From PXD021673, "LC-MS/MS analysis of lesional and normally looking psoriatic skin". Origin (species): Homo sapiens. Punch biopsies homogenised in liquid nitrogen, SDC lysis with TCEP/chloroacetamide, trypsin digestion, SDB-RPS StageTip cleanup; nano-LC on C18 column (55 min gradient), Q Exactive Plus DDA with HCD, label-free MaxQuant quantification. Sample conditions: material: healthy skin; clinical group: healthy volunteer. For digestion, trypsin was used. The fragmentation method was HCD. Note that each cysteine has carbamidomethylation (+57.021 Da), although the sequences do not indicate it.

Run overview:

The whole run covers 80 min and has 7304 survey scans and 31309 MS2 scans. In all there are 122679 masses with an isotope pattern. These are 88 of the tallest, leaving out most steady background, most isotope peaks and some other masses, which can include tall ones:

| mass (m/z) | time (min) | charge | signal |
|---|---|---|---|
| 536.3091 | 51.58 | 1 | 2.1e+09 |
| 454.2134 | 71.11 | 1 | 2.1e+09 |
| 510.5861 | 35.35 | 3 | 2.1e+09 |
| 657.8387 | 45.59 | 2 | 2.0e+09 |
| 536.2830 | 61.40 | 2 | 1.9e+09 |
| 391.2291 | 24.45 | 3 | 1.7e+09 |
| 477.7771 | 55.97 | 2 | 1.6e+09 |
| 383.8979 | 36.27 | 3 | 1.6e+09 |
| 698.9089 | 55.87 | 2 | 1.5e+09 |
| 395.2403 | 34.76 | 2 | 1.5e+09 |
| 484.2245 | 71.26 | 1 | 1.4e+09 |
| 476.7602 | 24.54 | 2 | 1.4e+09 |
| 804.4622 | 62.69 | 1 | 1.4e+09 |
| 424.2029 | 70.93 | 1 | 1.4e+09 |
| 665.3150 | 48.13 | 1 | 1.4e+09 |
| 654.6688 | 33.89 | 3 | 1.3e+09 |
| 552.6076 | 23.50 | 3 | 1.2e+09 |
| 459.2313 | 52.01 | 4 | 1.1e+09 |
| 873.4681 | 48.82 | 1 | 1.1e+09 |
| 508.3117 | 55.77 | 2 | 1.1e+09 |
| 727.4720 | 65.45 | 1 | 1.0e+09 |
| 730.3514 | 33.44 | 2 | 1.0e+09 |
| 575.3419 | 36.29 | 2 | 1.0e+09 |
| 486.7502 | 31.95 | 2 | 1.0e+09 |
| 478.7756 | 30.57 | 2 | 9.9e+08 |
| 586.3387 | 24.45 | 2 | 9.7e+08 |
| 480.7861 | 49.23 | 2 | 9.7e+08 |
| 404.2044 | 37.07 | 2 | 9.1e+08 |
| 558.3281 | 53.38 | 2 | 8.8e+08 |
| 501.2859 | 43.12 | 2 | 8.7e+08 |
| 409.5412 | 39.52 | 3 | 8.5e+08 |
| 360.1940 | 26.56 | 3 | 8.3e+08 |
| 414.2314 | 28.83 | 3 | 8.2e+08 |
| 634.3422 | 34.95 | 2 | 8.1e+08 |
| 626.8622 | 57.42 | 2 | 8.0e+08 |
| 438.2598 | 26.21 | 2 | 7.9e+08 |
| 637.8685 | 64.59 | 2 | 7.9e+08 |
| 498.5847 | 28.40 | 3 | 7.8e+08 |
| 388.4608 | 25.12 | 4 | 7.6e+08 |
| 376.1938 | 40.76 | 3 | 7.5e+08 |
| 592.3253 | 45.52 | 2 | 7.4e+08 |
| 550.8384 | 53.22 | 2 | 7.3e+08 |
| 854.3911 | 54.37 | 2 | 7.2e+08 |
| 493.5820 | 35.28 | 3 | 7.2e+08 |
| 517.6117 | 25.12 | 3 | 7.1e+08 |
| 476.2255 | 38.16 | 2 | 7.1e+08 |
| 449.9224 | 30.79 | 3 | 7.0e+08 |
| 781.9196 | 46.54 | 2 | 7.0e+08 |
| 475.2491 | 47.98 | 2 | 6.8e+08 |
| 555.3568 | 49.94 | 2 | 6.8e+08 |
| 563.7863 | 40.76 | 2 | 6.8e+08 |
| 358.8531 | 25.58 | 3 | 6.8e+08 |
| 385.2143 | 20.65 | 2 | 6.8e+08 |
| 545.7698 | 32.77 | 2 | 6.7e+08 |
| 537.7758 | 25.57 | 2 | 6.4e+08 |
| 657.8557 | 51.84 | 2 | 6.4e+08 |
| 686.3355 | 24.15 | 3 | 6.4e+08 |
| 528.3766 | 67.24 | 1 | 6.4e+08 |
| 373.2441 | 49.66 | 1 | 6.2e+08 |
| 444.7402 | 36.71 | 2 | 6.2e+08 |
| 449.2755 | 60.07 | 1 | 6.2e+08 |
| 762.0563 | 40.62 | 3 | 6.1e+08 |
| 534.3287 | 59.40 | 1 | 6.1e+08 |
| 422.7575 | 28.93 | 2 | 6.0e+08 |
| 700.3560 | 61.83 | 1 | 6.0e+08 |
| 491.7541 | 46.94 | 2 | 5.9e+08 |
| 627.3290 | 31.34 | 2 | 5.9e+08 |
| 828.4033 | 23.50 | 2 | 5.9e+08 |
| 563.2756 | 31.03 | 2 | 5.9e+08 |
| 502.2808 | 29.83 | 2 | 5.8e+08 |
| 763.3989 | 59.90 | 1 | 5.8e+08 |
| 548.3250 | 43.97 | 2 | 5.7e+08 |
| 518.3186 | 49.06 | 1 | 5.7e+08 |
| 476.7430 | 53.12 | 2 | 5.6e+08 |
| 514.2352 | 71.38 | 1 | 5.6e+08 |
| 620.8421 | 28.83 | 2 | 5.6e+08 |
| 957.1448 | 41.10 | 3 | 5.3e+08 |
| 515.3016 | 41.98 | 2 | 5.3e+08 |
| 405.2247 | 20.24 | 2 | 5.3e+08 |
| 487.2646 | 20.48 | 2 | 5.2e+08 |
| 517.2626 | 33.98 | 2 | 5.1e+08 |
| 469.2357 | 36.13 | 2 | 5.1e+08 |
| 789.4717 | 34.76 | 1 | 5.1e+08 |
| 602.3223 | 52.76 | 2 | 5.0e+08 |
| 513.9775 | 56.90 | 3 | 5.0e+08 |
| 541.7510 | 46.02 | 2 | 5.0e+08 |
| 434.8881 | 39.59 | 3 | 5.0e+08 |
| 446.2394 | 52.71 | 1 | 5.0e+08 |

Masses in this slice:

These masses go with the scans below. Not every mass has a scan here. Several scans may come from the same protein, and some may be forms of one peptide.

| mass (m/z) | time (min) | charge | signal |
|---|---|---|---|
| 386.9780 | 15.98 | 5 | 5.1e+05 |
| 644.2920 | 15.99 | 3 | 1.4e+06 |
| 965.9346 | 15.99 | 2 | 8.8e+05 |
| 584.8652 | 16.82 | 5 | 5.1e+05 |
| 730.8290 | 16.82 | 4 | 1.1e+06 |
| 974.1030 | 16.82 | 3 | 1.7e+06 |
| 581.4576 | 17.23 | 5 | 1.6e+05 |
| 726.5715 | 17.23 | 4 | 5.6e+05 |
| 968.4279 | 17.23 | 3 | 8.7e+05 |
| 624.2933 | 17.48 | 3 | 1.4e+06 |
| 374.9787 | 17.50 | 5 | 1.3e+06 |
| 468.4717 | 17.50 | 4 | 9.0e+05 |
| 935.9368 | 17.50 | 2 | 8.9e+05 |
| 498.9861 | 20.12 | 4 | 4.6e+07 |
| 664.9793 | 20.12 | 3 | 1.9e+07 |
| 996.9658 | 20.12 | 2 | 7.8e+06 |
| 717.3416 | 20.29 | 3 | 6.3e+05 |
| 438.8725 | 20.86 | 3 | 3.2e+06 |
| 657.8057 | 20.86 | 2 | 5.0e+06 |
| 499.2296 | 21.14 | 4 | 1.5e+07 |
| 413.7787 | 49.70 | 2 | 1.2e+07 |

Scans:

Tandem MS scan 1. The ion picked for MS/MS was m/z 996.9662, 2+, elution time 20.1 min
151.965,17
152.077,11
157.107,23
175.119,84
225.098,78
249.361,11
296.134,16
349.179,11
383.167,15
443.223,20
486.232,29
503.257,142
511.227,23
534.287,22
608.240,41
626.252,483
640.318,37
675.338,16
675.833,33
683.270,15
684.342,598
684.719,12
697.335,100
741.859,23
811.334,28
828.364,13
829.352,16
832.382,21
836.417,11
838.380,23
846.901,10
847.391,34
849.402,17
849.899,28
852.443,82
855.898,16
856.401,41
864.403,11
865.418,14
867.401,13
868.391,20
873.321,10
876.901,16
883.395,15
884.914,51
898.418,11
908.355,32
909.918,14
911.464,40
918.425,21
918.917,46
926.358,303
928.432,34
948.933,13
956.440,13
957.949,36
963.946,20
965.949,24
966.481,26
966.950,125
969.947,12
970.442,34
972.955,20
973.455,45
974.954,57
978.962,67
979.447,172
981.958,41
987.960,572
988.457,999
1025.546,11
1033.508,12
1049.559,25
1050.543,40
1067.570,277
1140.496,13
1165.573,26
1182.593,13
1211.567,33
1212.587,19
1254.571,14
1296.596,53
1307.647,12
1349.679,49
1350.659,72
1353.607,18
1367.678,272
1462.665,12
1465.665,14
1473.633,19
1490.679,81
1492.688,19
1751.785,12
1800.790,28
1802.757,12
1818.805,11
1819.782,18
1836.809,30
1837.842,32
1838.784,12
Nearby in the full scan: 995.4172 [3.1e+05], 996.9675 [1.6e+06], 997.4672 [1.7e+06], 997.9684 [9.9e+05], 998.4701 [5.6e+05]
Top candidate: HSASQDGQDTIRGHPGSSR, probability 0.99
Protein: Filaggrin (FLG, P20930)
Explained peaks:
parent-NH3^2+ 988.46
y13^2+ 684.34
parent-H2O^2+ 987.96
b6 626.25
b9 926.36
y10 1067.57
y13 1367.68
y5 503.26
y7 697.34
y1 175.12
b14 1490.68
b2 225.10
y13-NH3 1350.66
b12 1296.60
y17^2+ 884.91
y13-H2O 1349.68
b6-H2O 608.24
y10-NH3 1050.54
y6 640.32
y18^2+ 928.43
y13-NH3^2+ 675.83
y18-H2O 1837.84
b9-H2O 908.36
y5-NH3 486.23
b8 811.33
b18-H2O 1800.79
y16^2+ isotope 849.90
y11-NH3 1165.57
y10-H2O 1049.56
b5 511.23
y1-H2O 157.11
y14^2+ 741.86
y10^2+ 534.29
b14-NH3 1473.63
b13 1353.61
y16^2+ 849.40
y13-H2O^2+ 675.34
b3 296.13
b4 383.17
b7 683.27
b18^2+ 909.92
y14-NH3 1465.67
y11 1182.59
b11 1140.50
y17-NH3 1751.79
y3 349.18
y8-NH3 836.42
b18 1818.81

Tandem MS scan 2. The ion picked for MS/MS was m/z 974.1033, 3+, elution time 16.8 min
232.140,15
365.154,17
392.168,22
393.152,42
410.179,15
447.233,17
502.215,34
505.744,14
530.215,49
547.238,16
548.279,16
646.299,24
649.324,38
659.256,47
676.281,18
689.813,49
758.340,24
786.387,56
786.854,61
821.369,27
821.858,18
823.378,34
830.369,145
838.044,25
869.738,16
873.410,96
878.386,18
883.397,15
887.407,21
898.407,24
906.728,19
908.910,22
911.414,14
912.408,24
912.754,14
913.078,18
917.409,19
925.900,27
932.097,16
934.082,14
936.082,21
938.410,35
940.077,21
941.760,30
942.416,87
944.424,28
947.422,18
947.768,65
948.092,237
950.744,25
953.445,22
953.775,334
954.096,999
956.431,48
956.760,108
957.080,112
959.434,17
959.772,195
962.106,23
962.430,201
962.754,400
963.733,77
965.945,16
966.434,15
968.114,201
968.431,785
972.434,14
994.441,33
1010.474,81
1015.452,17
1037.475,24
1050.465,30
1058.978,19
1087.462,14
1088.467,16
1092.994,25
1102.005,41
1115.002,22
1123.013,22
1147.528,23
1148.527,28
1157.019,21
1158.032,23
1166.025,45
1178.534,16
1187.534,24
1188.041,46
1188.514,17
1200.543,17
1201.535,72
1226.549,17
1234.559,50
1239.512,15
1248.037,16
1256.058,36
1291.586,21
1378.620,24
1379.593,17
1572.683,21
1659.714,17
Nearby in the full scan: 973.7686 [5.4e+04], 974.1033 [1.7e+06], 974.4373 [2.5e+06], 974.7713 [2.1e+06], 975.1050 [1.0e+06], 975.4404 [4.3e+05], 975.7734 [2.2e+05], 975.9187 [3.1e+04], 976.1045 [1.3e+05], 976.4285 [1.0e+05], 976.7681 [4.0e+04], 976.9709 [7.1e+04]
Top candidate: QGSHHEQSVDRSGHSGSHHSHTTSQGR, probability 0.99
Protein: Filaggrin (FLG, P20930)
Explained peaks:
parent-NH3^3+ 968.43
parent-H2O^3+ 968.11
y16^2+ 830.37
y8 873.41
y9 1010.47
y15^2+ 786.85
y7 786.39
y11 1234.56
b5-NH3 530.22
y13^2+ 689.81
b6-NH3 659.26
y22^2+ isotope 1188.04
b4-NH3 393.15
y6 649.32
y23^2+ 1256.06
y20-NH3^2+ 1050.47
y10 isotope 1148.53
y16-H2O^2+ 821.37
y13 1378.62
y14^2+ 758.34
y25^3+ 912.41
y22^2+ 1187.53
y12^2+ 646.30
y10 1147.53
y21^2+ 1123.01
b4-H2O 392.17
y15 1572.68
y12 1291.59
y20^2+ 1058.98
b6 676.28
y16-NH3^2+ 821.86
b17-H2O^2+ 878.39
y4 447.23
y16 1659.71
y19^2+ 1015.45
b10-H2O isotope 1088.47
y5 548.28
y18^2+ 965.95
y22-H2O^2+ 1178.53
b5 547.24
y2 232.14
y24^3+ 883.40
b4 410.18
b9-H2O 972.43
b10-H2O 1087.46
y9^2+ 505.74

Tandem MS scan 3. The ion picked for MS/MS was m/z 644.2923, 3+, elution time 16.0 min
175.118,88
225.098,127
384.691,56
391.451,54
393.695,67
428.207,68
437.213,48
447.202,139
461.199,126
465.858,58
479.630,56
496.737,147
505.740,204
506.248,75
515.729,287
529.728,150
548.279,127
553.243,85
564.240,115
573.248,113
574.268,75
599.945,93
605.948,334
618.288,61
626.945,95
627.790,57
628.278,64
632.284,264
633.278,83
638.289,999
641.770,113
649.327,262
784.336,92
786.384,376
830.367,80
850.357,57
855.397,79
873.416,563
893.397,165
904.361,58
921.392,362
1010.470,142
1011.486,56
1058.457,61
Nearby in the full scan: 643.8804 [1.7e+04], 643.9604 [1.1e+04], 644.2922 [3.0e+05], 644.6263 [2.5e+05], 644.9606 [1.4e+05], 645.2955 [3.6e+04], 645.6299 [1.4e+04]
Compared with scan 2, this peptide measures about 989.43 Da lighter. Recurring here: scan 2's y5, y6, y7, y8, y9, y9^2+ and y16^2+.
Top candidate: DRSGHSGSHHSHTTSQGR, probability 0.99
Protein: Filaggrin (FLG, P20930)
Explained peaks:
parent-H2O^3+ 638.29
y8 873.42
y7 786.38
b9 921.39
y17^3+ 605.95
y6 649.33
y9^2+ 505.74
a9 893.40
b10^2+ 529.73
y9-H2O^2+ 496.74
y9 1010.47
internal-HS 225.10
y5 548.28
b9^2+ 461.20
b11-H2O^2+ 564.24
b12^2+ 641.77
b11^2+ 573.25
b8 784.34
y1 175.12
b5 553.24
y16^2+ 830.37
y8-H2O 855.40
y10^2+ 574.27
y8-H2O^2+ 428.21
y7^2+ 393.70
b10 1058.46
b9-NH3 904.36
b16^2+ 850.36
y7-H2O^2+ 384.69
y8^2+ 437.21

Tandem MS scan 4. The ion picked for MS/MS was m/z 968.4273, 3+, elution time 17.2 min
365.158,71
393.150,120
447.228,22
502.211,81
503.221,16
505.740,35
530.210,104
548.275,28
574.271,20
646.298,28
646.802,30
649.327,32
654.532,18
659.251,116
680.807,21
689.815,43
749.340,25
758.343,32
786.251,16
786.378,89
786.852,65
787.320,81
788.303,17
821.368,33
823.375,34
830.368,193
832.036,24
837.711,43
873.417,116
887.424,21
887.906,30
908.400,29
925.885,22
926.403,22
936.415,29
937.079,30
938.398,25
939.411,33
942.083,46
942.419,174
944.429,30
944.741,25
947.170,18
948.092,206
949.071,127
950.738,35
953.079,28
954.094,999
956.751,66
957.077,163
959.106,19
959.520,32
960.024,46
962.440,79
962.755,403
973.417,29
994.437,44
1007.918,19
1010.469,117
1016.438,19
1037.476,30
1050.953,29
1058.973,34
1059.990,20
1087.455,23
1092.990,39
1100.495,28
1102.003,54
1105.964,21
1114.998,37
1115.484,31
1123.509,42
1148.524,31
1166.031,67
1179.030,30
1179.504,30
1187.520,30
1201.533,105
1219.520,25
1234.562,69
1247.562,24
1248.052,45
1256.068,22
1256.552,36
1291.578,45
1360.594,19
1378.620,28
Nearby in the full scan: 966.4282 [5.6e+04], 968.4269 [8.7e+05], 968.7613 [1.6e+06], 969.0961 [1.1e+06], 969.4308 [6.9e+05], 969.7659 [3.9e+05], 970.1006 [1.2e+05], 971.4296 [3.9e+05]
Against scan 2, this peptide measures about 17.03 Da lighter. Recurring here: that scan's y13, y13^2+, y14^2+, y15^2+, y16^2+, y20^2+, y22^2+ and y23^2+. Shifted by that mass: that scan's b4 to 393.15, b5 to 530.21, b6 to 659.25.
Top candidate: [Gln->pyro-Glu]-QGSHHEQSVDRSGHSGSHHSHTTSQGR, probability 0.99
Protein: Filaggrin (FLG, P20930)
Explained peaks:
parent-NH3^3+ 962.76
y16^2+ 830.37
b4 393.15
y9 1010.47
y8 873.42
b6 659.25
b5 530.21
y7 786.38
a5 502.21
b7 787.32
a4 365.16
y11 1234.56
y15^2+ 786.85
y12 1291.58
y13^2+ 689.82
y9^2+ 505.74
y20^2+ 1058.97
y16-H2O^2+ 821.37
y6 649.33
y14^2+ 758.34
y22-NH3^2+ 1179.03
y12^2+ isotope 646.80
y22^2+ 1187.52
b9 973.42
y13 1378.62
y5 548.28
y12^2+ 646.30
y14-H2O^2+ 749.34
b18-H2O^2+ 938.40
y23-NH3^2+ 1247.56
y23^2+ 1256.07
y4 447.23
y13-H2O^2+ 680.81
y10^2+ 574.27
y13-H2O 1360.59

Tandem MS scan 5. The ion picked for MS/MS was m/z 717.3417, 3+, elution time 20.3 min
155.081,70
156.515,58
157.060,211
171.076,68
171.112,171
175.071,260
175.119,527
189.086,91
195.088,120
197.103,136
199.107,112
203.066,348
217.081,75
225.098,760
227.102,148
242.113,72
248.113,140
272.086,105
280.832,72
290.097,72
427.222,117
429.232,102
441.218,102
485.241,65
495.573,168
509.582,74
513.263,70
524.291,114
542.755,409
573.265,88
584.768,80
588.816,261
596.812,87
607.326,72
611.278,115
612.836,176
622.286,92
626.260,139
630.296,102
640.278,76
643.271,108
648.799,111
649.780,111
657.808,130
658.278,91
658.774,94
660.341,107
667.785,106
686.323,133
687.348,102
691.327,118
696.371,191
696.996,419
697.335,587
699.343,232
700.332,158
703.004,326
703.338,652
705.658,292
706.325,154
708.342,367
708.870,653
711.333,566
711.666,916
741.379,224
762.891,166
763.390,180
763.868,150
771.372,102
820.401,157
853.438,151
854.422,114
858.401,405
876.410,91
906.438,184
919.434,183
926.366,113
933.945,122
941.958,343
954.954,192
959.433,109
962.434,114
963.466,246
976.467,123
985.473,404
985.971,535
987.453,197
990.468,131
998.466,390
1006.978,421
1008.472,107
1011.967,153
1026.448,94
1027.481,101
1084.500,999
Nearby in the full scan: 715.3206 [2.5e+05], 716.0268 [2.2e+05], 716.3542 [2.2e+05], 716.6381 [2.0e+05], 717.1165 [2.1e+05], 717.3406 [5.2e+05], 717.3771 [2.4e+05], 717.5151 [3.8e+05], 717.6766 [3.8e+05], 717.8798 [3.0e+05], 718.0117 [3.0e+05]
Top candidate: HSASQDGQDTIRGHPGSSR[Deamidated]R, probability 0.25; else HSASQDGQDTIR[Deamidated]GHPGSSRR, probability 0.10
Protein: Filaggrin (FLG, P20930), if the peptide is right
Explained peaks (first sequence):
parent-NH3^3+ 711.67
b2 225.10
parent-H2O^3+ 711.33
y1 175.12
y19^2+ 1006.98
y19-NH3^2+ 998.47
y18^2+ 963.47
y18-NH3^2+ 954.95
y17-NH3^2+ 919.43
y14^2+ isotope 763.39
y11^2+ 612.84
y14^2+ 762.89
y15^2+ 820.40
b6 626.26
a2 197.10
y8 854.42
b9 926.37
b12^2+ 648.80
y6 660.34
b12-NH3^2+ 640.28
internal-PGS 242.11

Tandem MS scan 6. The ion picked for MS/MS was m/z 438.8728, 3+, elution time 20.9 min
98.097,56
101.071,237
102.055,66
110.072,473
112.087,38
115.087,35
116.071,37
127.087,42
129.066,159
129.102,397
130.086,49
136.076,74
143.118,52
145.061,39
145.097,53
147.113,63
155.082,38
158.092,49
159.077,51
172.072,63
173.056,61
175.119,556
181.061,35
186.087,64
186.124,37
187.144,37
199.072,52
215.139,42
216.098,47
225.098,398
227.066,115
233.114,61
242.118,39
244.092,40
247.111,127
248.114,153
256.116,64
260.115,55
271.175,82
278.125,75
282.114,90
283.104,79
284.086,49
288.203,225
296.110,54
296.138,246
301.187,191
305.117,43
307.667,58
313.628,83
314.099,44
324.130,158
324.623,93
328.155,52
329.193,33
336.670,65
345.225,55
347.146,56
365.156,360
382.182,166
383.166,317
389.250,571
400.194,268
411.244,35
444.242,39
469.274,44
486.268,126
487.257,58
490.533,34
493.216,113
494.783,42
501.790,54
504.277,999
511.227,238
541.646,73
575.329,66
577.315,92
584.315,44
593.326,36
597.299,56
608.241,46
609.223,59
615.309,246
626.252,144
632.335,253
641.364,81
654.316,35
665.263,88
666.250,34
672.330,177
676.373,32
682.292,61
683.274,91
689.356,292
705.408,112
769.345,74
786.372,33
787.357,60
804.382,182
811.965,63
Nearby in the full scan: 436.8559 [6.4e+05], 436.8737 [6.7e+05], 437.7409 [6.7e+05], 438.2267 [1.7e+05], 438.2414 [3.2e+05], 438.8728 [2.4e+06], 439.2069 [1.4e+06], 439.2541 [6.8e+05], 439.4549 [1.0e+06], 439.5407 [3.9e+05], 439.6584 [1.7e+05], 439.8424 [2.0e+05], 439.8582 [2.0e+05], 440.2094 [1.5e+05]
Relative to scan 1, the neutral mass is about 678.32 Da lighter. Shared peaks include that scan's b2, b3, b4, b5, b6, b7 and y1. Moved by the same mass: that scan's y10 to 389.25 (y3 here), y11 to 504.28 (y4 here), y13 to 689.36 (y6 here).
Top candidate: HSASQDGQDTIR, probability 0.99
Protein: Filaggrin (FLG, P20930)
Explained peaks:
y4 504.28
y3 389.25
y1 175.12
imm H 110.07
b2 225.10
b4-H2O 365.16
b4 383.17
y6 689.36
y5 632.34
b3 296.14
y5-NH3 615.31
b5 511.23
imm Q 101.07
y2 288.20
y7 804.38
y6-NH3 672.33
b6 626.25
b5-H2O^2+ 247.11
y4-H2O 486.27
b5-H2O 493.22
b7 683.27
b7-H2O 665.26
b6^2+ 313.63
y2-NH3 271.18
b3-H2O 278.13
y6-NH3^2+ 336.67
b5^2+ 256.12
internal-GQ 186.09
internal-DG 173.06
y7-NH3 787.36
b6-NH3 609.22
y5-H2O^2+ 307.67
internal-SA 159.08
y1-NH3 158.09
internal-SQ 216.10
b6-H2O 608.24
b6-NH3^2+ 305.12
internal-TI 215.14
internal-QD 244.09
internal-DG-CO 145.06
imm R-NH3 112.09
y3-H2O^2+ 186.12
internal-TI-CO 187.14
b7-NH3 666.25
y7-H2O 786.37

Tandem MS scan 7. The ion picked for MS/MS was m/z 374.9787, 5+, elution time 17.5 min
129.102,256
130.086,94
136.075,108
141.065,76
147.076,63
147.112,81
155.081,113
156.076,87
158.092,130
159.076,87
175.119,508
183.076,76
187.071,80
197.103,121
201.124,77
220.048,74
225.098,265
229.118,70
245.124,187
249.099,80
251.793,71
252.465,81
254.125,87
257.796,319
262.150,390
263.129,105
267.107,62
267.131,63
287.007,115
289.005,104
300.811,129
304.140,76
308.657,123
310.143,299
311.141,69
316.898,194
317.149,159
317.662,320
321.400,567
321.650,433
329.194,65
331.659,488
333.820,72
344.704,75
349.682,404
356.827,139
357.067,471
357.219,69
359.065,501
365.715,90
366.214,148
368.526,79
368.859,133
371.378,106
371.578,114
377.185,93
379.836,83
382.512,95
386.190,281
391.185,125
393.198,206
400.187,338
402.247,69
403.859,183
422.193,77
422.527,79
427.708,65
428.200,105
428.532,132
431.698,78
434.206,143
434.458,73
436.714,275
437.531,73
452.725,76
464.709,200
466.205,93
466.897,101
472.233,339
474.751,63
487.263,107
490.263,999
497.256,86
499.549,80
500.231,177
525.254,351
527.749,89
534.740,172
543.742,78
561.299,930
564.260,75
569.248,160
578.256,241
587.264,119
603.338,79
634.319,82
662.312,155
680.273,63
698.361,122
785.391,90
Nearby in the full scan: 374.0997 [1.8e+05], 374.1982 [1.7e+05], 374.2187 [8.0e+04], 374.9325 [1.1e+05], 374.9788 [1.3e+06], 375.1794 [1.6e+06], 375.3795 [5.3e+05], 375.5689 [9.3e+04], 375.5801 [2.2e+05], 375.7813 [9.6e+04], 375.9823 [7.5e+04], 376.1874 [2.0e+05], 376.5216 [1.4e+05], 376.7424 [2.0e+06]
Top candidate: HSGSRHHEASSHADISR, probability 0.99
Protein: Filaggrin (FLG, P20930)
Explained peaks:
y4 490.26
y5 561.30
y1 175.12
b6^2+ 331.66
y6^2+ 349.68
y2 262.15
b5 525.25
y9^2+ 472.23
b7^2+ 400.19
b8^3+ 310.14
y8^2+ 436.71
b2 225.10
b11-H2O^2+ 578.26
y7^2+ 393.20
b8^2+ 464.71
y2-NH3 245.12
y11^3+ 403.86
b9^2+ 500.23
b10-H2O^2+ 534.74
b6 662.31
y1-NH3 158.09
b7-H2O^2+ 391.19
y6 698.36
a2 197.10
b11^2+ 587.26
parent-NH3^5+ 371.58
parent-H2O^5+ 371.38
y8-NH3^2+ 428.20
b5^2+ 263.13
y7 785.39
y10-H2O^2+ 527.75
a3 254.13
internal-AS 159.08
a5 497.26
a6 634.32
internal-HE-H2O 249.10
internal-AD 187.07
b14^3+ 499.55
b10^2+ 543.74
internal-IS 201.12
internal-AS-H2O 141.07
b12^3+ 437.53
b9^3+ 333.82
internal-DI 229.12
y3-H2O 357.22
y8-H2O^2+ 427.71
b7^3+ 267.13
internal-HE 267.11

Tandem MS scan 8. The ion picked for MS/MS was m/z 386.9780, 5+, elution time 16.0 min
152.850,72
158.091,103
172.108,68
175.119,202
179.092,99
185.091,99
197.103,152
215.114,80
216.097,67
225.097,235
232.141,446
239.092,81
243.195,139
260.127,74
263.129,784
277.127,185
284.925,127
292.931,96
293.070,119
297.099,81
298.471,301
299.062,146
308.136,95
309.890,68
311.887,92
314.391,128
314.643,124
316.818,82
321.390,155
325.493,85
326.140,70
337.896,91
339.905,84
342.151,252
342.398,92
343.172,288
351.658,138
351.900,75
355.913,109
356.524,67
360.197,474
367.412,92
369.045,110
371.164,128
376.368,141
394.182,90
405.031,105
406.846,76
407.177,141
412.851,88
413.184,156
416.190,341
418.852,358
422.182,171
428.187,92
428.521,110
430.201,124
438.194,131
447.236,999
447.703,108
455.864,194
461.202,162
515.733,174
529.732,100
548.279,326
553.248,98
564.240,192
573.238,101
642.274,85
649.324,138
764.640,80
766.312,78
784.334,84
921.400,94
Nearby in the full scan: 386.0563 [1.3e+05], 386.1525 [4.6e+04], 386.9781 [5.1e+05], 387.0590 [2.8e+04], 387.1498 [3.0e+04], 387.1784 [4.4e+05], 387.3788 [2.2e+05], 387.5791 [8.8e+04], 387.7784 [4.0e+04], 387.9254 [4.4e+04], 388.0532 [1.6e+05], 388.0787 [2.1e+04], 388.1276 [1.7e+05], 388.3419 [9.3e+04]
The same neutral mass as scan 3, in a different charge state and at about the same time. Shared peaks include scan 3's b8, b9, b9^2+, b10^2+, b11^2+, y1, y5 and y6.
Top candidate: DRSGHSGSHHSHTTSQGR, probability 0.99
Protein: Filaggrin (FLG, P20930)
Explained peaks:
y4 447.24
y3 360.20
y2 232.14
b4 416.19
y5 548.28
y3-NH3 343.17
y1 175.12
b11-H2O^2+ 564.24
b5^2+ 277.13
b9^2+ 461.20
y6 649.32
y4-NH3 430.20
b12^3+ isotope 428.52
y1-NH3 158.09
b11^2+ 573.24
b10^2+ 529.73
b5 553.25
b9 921.40
b12^3+ 428.19
b8 784.33
y2-NH3 215.11
b8-H2O 766.31

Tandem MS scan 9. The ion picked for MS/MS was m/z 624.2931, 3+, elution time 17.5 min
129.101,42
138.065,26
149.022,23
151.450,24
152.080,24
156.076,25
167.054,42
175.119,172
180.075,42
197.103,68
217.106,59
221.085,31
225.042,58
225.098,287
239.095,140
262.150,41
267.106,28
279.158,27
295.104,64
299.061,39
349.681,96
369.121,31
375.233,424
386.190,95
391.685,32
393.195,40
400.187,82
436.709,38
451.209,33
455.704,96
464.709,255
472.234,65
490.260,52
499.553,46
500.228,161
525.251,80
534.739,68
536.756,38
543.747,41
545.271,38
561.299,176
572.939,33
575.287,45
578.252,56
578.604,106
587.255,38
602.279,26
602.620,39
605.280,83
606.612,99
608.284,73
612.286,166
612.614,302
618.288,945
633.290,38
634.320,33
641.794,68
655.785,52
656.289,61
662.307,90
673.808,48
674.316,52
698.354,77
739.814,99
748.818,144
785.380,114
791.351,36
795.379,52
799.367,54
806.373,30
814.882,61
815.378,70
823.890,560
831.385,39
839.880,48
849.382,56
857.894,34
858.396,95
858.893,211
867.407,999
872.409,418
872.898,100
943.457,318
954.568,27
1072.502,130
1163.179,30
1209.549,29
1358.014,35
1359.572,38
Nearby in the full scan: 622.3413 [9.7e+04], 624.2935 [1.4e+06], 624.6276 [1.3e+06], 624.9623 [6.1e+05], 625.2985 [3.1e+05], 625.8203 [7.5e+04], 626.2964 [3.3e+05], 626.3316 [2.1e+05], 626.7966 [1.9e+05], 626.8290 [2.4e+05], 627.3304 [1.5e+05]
Same neutral mass as scan 7, in a different charge state and at about the same time. Shared peaks include scan 7's y4, y5, y6, y6^2+, y7, y7^2+, y8^2+ and y9^2+.
Top candidate: HSGSRHHEASSHADISR, probability 0.99
Protein: Filaggrin (FLG, P20930)
Explained peaks:
y16^2+ 867.41
parent-H2O^3+ 618.29
y15^2+ 823.89
y3 375.23
y8 872.41
y9 943.46
b2 225.10
b8^2+ 464.71
y16-NH3^2+ 858.89
y5 561.30
y1 175.12
b9^2+ 500.23
b14^2+ 748.82
y10 1072.50
y7 785.38
y16^3+ 578.60
b14-H2O^2+ 739.81
b8-H2O^2+ 455.70
y6^2+ 349.68
y16-H2O^2+ 858.40
b6 662.31
y11^2+ 605.28
b7^2+ 400.19
b5 525.25
y6 698.35
y15-NH3^2+ 815.38
b10-H2O^2+ 534.74
a2 197.10
y9^2+ 472.23
y15-H2O^2+ 814.88
b12^2+ isotope 656.29
b11-H2O^2+ 578.25
b7 799.37
y14^2+ 795.38
y4 490.26
b12^2+ 655.79
y12^2+ 673.81
b16-H2O^2+ 839.88
y2 262.15
b10^2+ 543.75
y7^2+ 393.20
b11^2+ 587.26
y10^2+ 536.76
y8^2+ 436.71
y11 1209.55
internal-HE 267.11

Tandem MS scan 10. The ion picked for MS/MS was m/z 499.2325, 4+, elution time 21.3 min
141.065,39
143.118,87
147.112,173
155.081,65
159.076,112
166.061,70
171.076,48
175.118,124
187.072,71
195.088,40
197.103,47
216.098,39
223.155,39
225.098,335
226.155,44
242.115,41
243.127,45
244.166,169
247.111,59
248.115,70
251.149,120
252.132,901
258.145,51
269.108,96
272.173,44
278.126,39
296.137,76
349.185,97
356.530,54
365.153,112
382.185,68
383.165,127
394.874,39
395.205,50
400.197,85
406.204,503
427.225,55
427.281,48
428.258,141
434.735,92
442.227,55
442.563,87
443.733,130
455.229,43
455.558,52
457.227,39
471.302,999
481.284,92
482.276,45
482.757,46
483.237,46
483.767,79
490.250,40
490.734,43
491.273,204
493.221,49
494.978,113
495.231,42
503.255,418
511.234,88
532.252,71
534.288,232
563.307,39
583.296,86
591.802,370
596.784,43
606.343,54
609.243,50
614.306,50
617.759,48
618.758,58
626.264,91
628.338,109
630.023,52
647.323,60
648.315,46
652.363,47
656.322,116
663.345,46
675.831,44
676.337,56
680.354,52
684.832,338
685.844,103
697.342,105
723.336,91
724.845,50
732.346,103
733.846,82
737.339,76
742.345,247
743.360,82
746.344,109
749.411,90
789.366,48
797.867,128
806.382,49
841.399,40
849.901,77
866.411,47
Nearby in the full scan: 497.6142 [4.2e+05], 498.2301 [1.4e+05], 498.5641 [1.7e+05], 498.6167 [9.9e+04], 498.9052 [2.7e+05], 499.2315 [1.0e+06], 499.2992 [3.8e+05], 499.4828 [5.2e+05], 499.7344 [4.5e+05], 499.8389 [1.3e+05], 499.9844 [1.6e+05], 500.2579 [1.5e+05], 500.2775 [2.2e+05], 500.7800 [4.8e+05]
Relative to scan 1, the neutral mass is about 0.98 Da heavier. Shared peaks include that scan's b4, b5, b6, y1, y3, y5, y7 and y10^2+. Moved by the same mass, divided by the ion's charge: that scan's y13^2+ to 684.83, y14^2+ to 742.35, y16^2+ to 849.90.
Top candidate: HSASQDGQ[Deamidated]DTIRGHPGSSR, probability 0.98
Protein: Filaggrin (FLG, P20930)
Explained peaks:
y5^2+ 252.13
y4 406.20
y5 503.26
y11^2+ 591.80
y13^2+ 684.83
b2 225.10
y14^2+ 742.35
y10^2+ 534.29
y15-NH3^2+ 797.87
b4 383.17
y1 175.12
y12^2+ 656.32
parent-NH3^4+ 494.98
internal-SA 159.08
b4-H2O 365.15
b14^2+ 746.34
y7 697.34
y3 349.19
b6 626.26
b5 511.23
y11-NH3^2+ 583.30
y14-NH3^2+ 733.85
y9^2+ 483.77
y16^2+ 849.90
b14-H2O^2+ 737.34
b3 296.14
internal-GQ[Deamidated] 187.07
internal-PG 155.08
y12-H2O^2+ 647.32
b5-H2O^2+ 247.11
y13-H2O^2+ isotope 676.34
y8^2+ 427.23
y10^3+ 356.53
y11^3+ isotope 395.21
b5-H2O 493.22
y15^2+ 806.38
a2 197.10
y5-H2O^2+ 243.13
y13-H2O^2+ 675.83
y14^3+ 495.23
internal-PGS 242.12
internal-GH 195.09
internal-SA-H2O 141.07
b3-H2O 278.13
y11^3+ 394.87
internal-SQ 216.10

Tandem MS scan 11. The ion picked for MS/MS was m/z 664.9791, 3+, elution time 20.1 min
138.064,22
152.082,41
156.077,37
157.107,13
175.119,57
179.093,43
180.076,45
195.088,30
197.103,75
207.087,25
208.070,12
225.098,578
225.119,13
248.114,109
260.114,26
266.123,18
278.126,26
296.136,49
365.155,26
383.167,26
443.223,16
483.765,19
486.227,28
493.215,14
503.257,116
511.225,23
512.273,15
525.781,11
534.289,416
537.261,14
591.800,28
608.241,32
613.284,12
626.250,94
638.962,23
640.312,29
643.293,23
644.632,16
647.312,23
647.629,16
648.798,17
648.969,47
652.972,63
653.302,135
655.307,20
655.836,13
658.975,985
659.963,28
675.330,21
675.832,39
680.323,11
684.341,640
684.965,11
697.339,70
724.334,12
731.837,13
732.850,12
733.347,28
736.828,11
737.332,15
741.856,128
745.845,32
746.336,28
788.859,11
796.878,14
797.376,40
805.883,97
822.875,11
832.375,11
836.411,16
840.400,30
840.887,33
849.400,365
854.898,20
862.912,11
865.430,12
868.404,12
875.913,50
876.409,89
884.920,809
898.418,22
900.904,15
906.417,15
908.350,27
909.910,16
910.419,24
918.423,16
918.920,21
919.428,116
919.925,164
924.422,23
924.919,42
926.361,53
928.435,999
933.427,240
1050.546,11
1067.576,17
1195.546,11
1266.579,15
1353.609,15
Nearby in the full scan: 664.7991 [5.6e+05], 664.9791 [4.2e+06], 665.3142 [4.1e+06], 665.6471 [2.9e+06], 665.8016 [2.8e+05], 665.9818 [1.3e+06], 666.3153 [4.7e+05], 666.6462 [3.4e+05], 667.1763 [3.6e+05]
Same neutral mass as scan 1, at another charge and at about the same time. The peaks in common include that scan's y7, y10, y10^2+, y13^2+, y14^2+, y16^2+, y17^2+ and y18^2+.
Top candidate: HSASQDGQDTIRGHPGSSR, probability 0.99
Protein: Filaggrin (FLG, P20930)
Explained peaks:
y18^2+ 928.44
parent-H2O^3+ 658.98
y17^2+ 884.92
y13^2+ 684.34
b2 225.10
y10^2+ 534.29
y16^2+ 849.40
y18-NH3^2+ 919.93
y14^2+ 741.86
y5 503.26
y18-H2O^2+ 919.43
y15^2+ 805.88
b6 626.25
y17-NH3^2+ 876.41
a2 197.10
y7 697.34
y1 175.12
b9 926.36
y17-H2O^2+ 875.91
b3 296.14
y15-NH3^2+ 797.38
y13-NH3^2+ 675.83
y16-NH3^2+ 840.89
b6-H2O 608.24
b14^2+ 745.85
internal-GH 195.09
y16-H2O^2+ 840.40
y6 640.31
y11^2+ 591.80
y14-NH3^2+ 733.35
y5-NH3 486.23
b9-H2O 908.35
b4 383.17
b4-H2O 365.16
b3-H2O 278.13
b2-H2O 207.09
b18^2+ isotope 910.42
y12-NH3^2+ 647.31
b5 511.23
y13-H2O^2+ 675.33
y9^2+ 483.77
y10 1067.58
b12^2+ 648.80
y8-NH3 836.41
b18^2+ 909.91
b14-NH3^2+ 737.33
b13 1353.61
b18-H2O^2+ 900.90
y15-H2O^2+ 796.88
b5-H2O 493.22
y12^2+ 655.84
y1-H2O 157.11
y14-H2O^2+ 732.85
b14-H2O^2+ 736.83
y10-NH3 1050.55
b16^2+ 822.88
y10-NH3^2+ 525.78

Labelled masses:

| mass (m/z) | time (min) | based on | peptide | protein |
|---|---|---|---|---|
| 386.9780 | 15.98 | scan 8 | DRSGHSGSHHSHTTSQGR | FLG |
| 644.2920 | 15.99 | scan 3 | DRSGHSGSHHSHTTSQGR | FLG |
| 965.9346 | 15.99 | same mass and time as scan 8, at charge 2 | DRSGHSGSHHSHTTSQGR | FLG |
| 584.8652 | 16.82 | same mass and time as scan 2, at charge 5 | QGSHHEQSVDRSGHSGSHHSHTTSQGR | FLG |
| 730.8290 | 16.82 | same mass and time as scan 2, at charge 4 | QGSHHEQSVDRSGHSGSHHSHTTSQGR | FLG |
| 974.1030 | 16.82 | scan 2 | QGSHHEQSVDRSGHSGSHHSHTTSQGR | FLG |
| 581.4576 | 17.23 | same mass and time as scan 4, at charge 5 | [Gln->pyro-Glu]-QGSHHEQSVDRSGHSGSHHSHTTSQGR | FLG |
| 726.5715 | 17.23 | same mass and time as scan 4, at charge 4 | [Gln->pyro-Glu]-QGSHHEQSVDRSGHSGSHHSHTTSQGR | FLG |
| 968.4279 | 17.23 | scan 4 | [Gln->pyro-Glu]-QGSHHEQSVDRSGHSGSHHSHTTSQGR | FLG |
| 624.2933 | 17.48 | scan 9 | HSGSRHHEASSHADISR | FLG |
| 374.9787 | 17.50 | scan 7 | HSGSRHHEASSHADISR | FLG |
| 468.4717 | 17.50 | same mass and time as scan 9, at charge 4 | HSGSRHHEASSHADISR | FLG |
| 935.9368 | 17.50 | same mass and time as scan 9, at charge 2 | HSGSRHHEASSHADISR | FLG |
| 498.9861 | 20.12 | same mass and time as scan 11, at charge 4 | HSASQDGQDTIRGHPGSSR | FLG |
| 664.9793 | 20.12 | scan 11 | HSASQDGQDTIRGHPGSSR | FLG |
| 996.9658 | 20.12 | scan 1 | HSASQDGQDTIRGHPGSSR | FLG |
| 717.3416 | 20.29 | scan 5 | HSASQDGQDTIRGHPGSSR[Deamidated]R (only a guess) | FLG, if the peptide is right |
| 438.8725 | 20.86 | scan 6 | HSASQDGQDTIR | FLG |
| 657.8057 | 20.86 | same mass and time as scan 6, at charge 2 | HSASQDGQDTIR | FLG |
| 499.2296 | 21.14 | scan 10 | HSASQDGQ[Deamidated]DTIRGHPGSSR | FLG |
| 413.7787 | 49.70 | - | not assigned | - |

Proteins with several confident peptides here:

- Scans 1, 2, 3, 4, 6, 7, 8, 9, 10 and 11: 5 peptides of Filaggrin (FLG, P20930). These scans cover residues 831-849, 853-879 and 908-924 of its 4061 residues. Scan 5 may belong here too.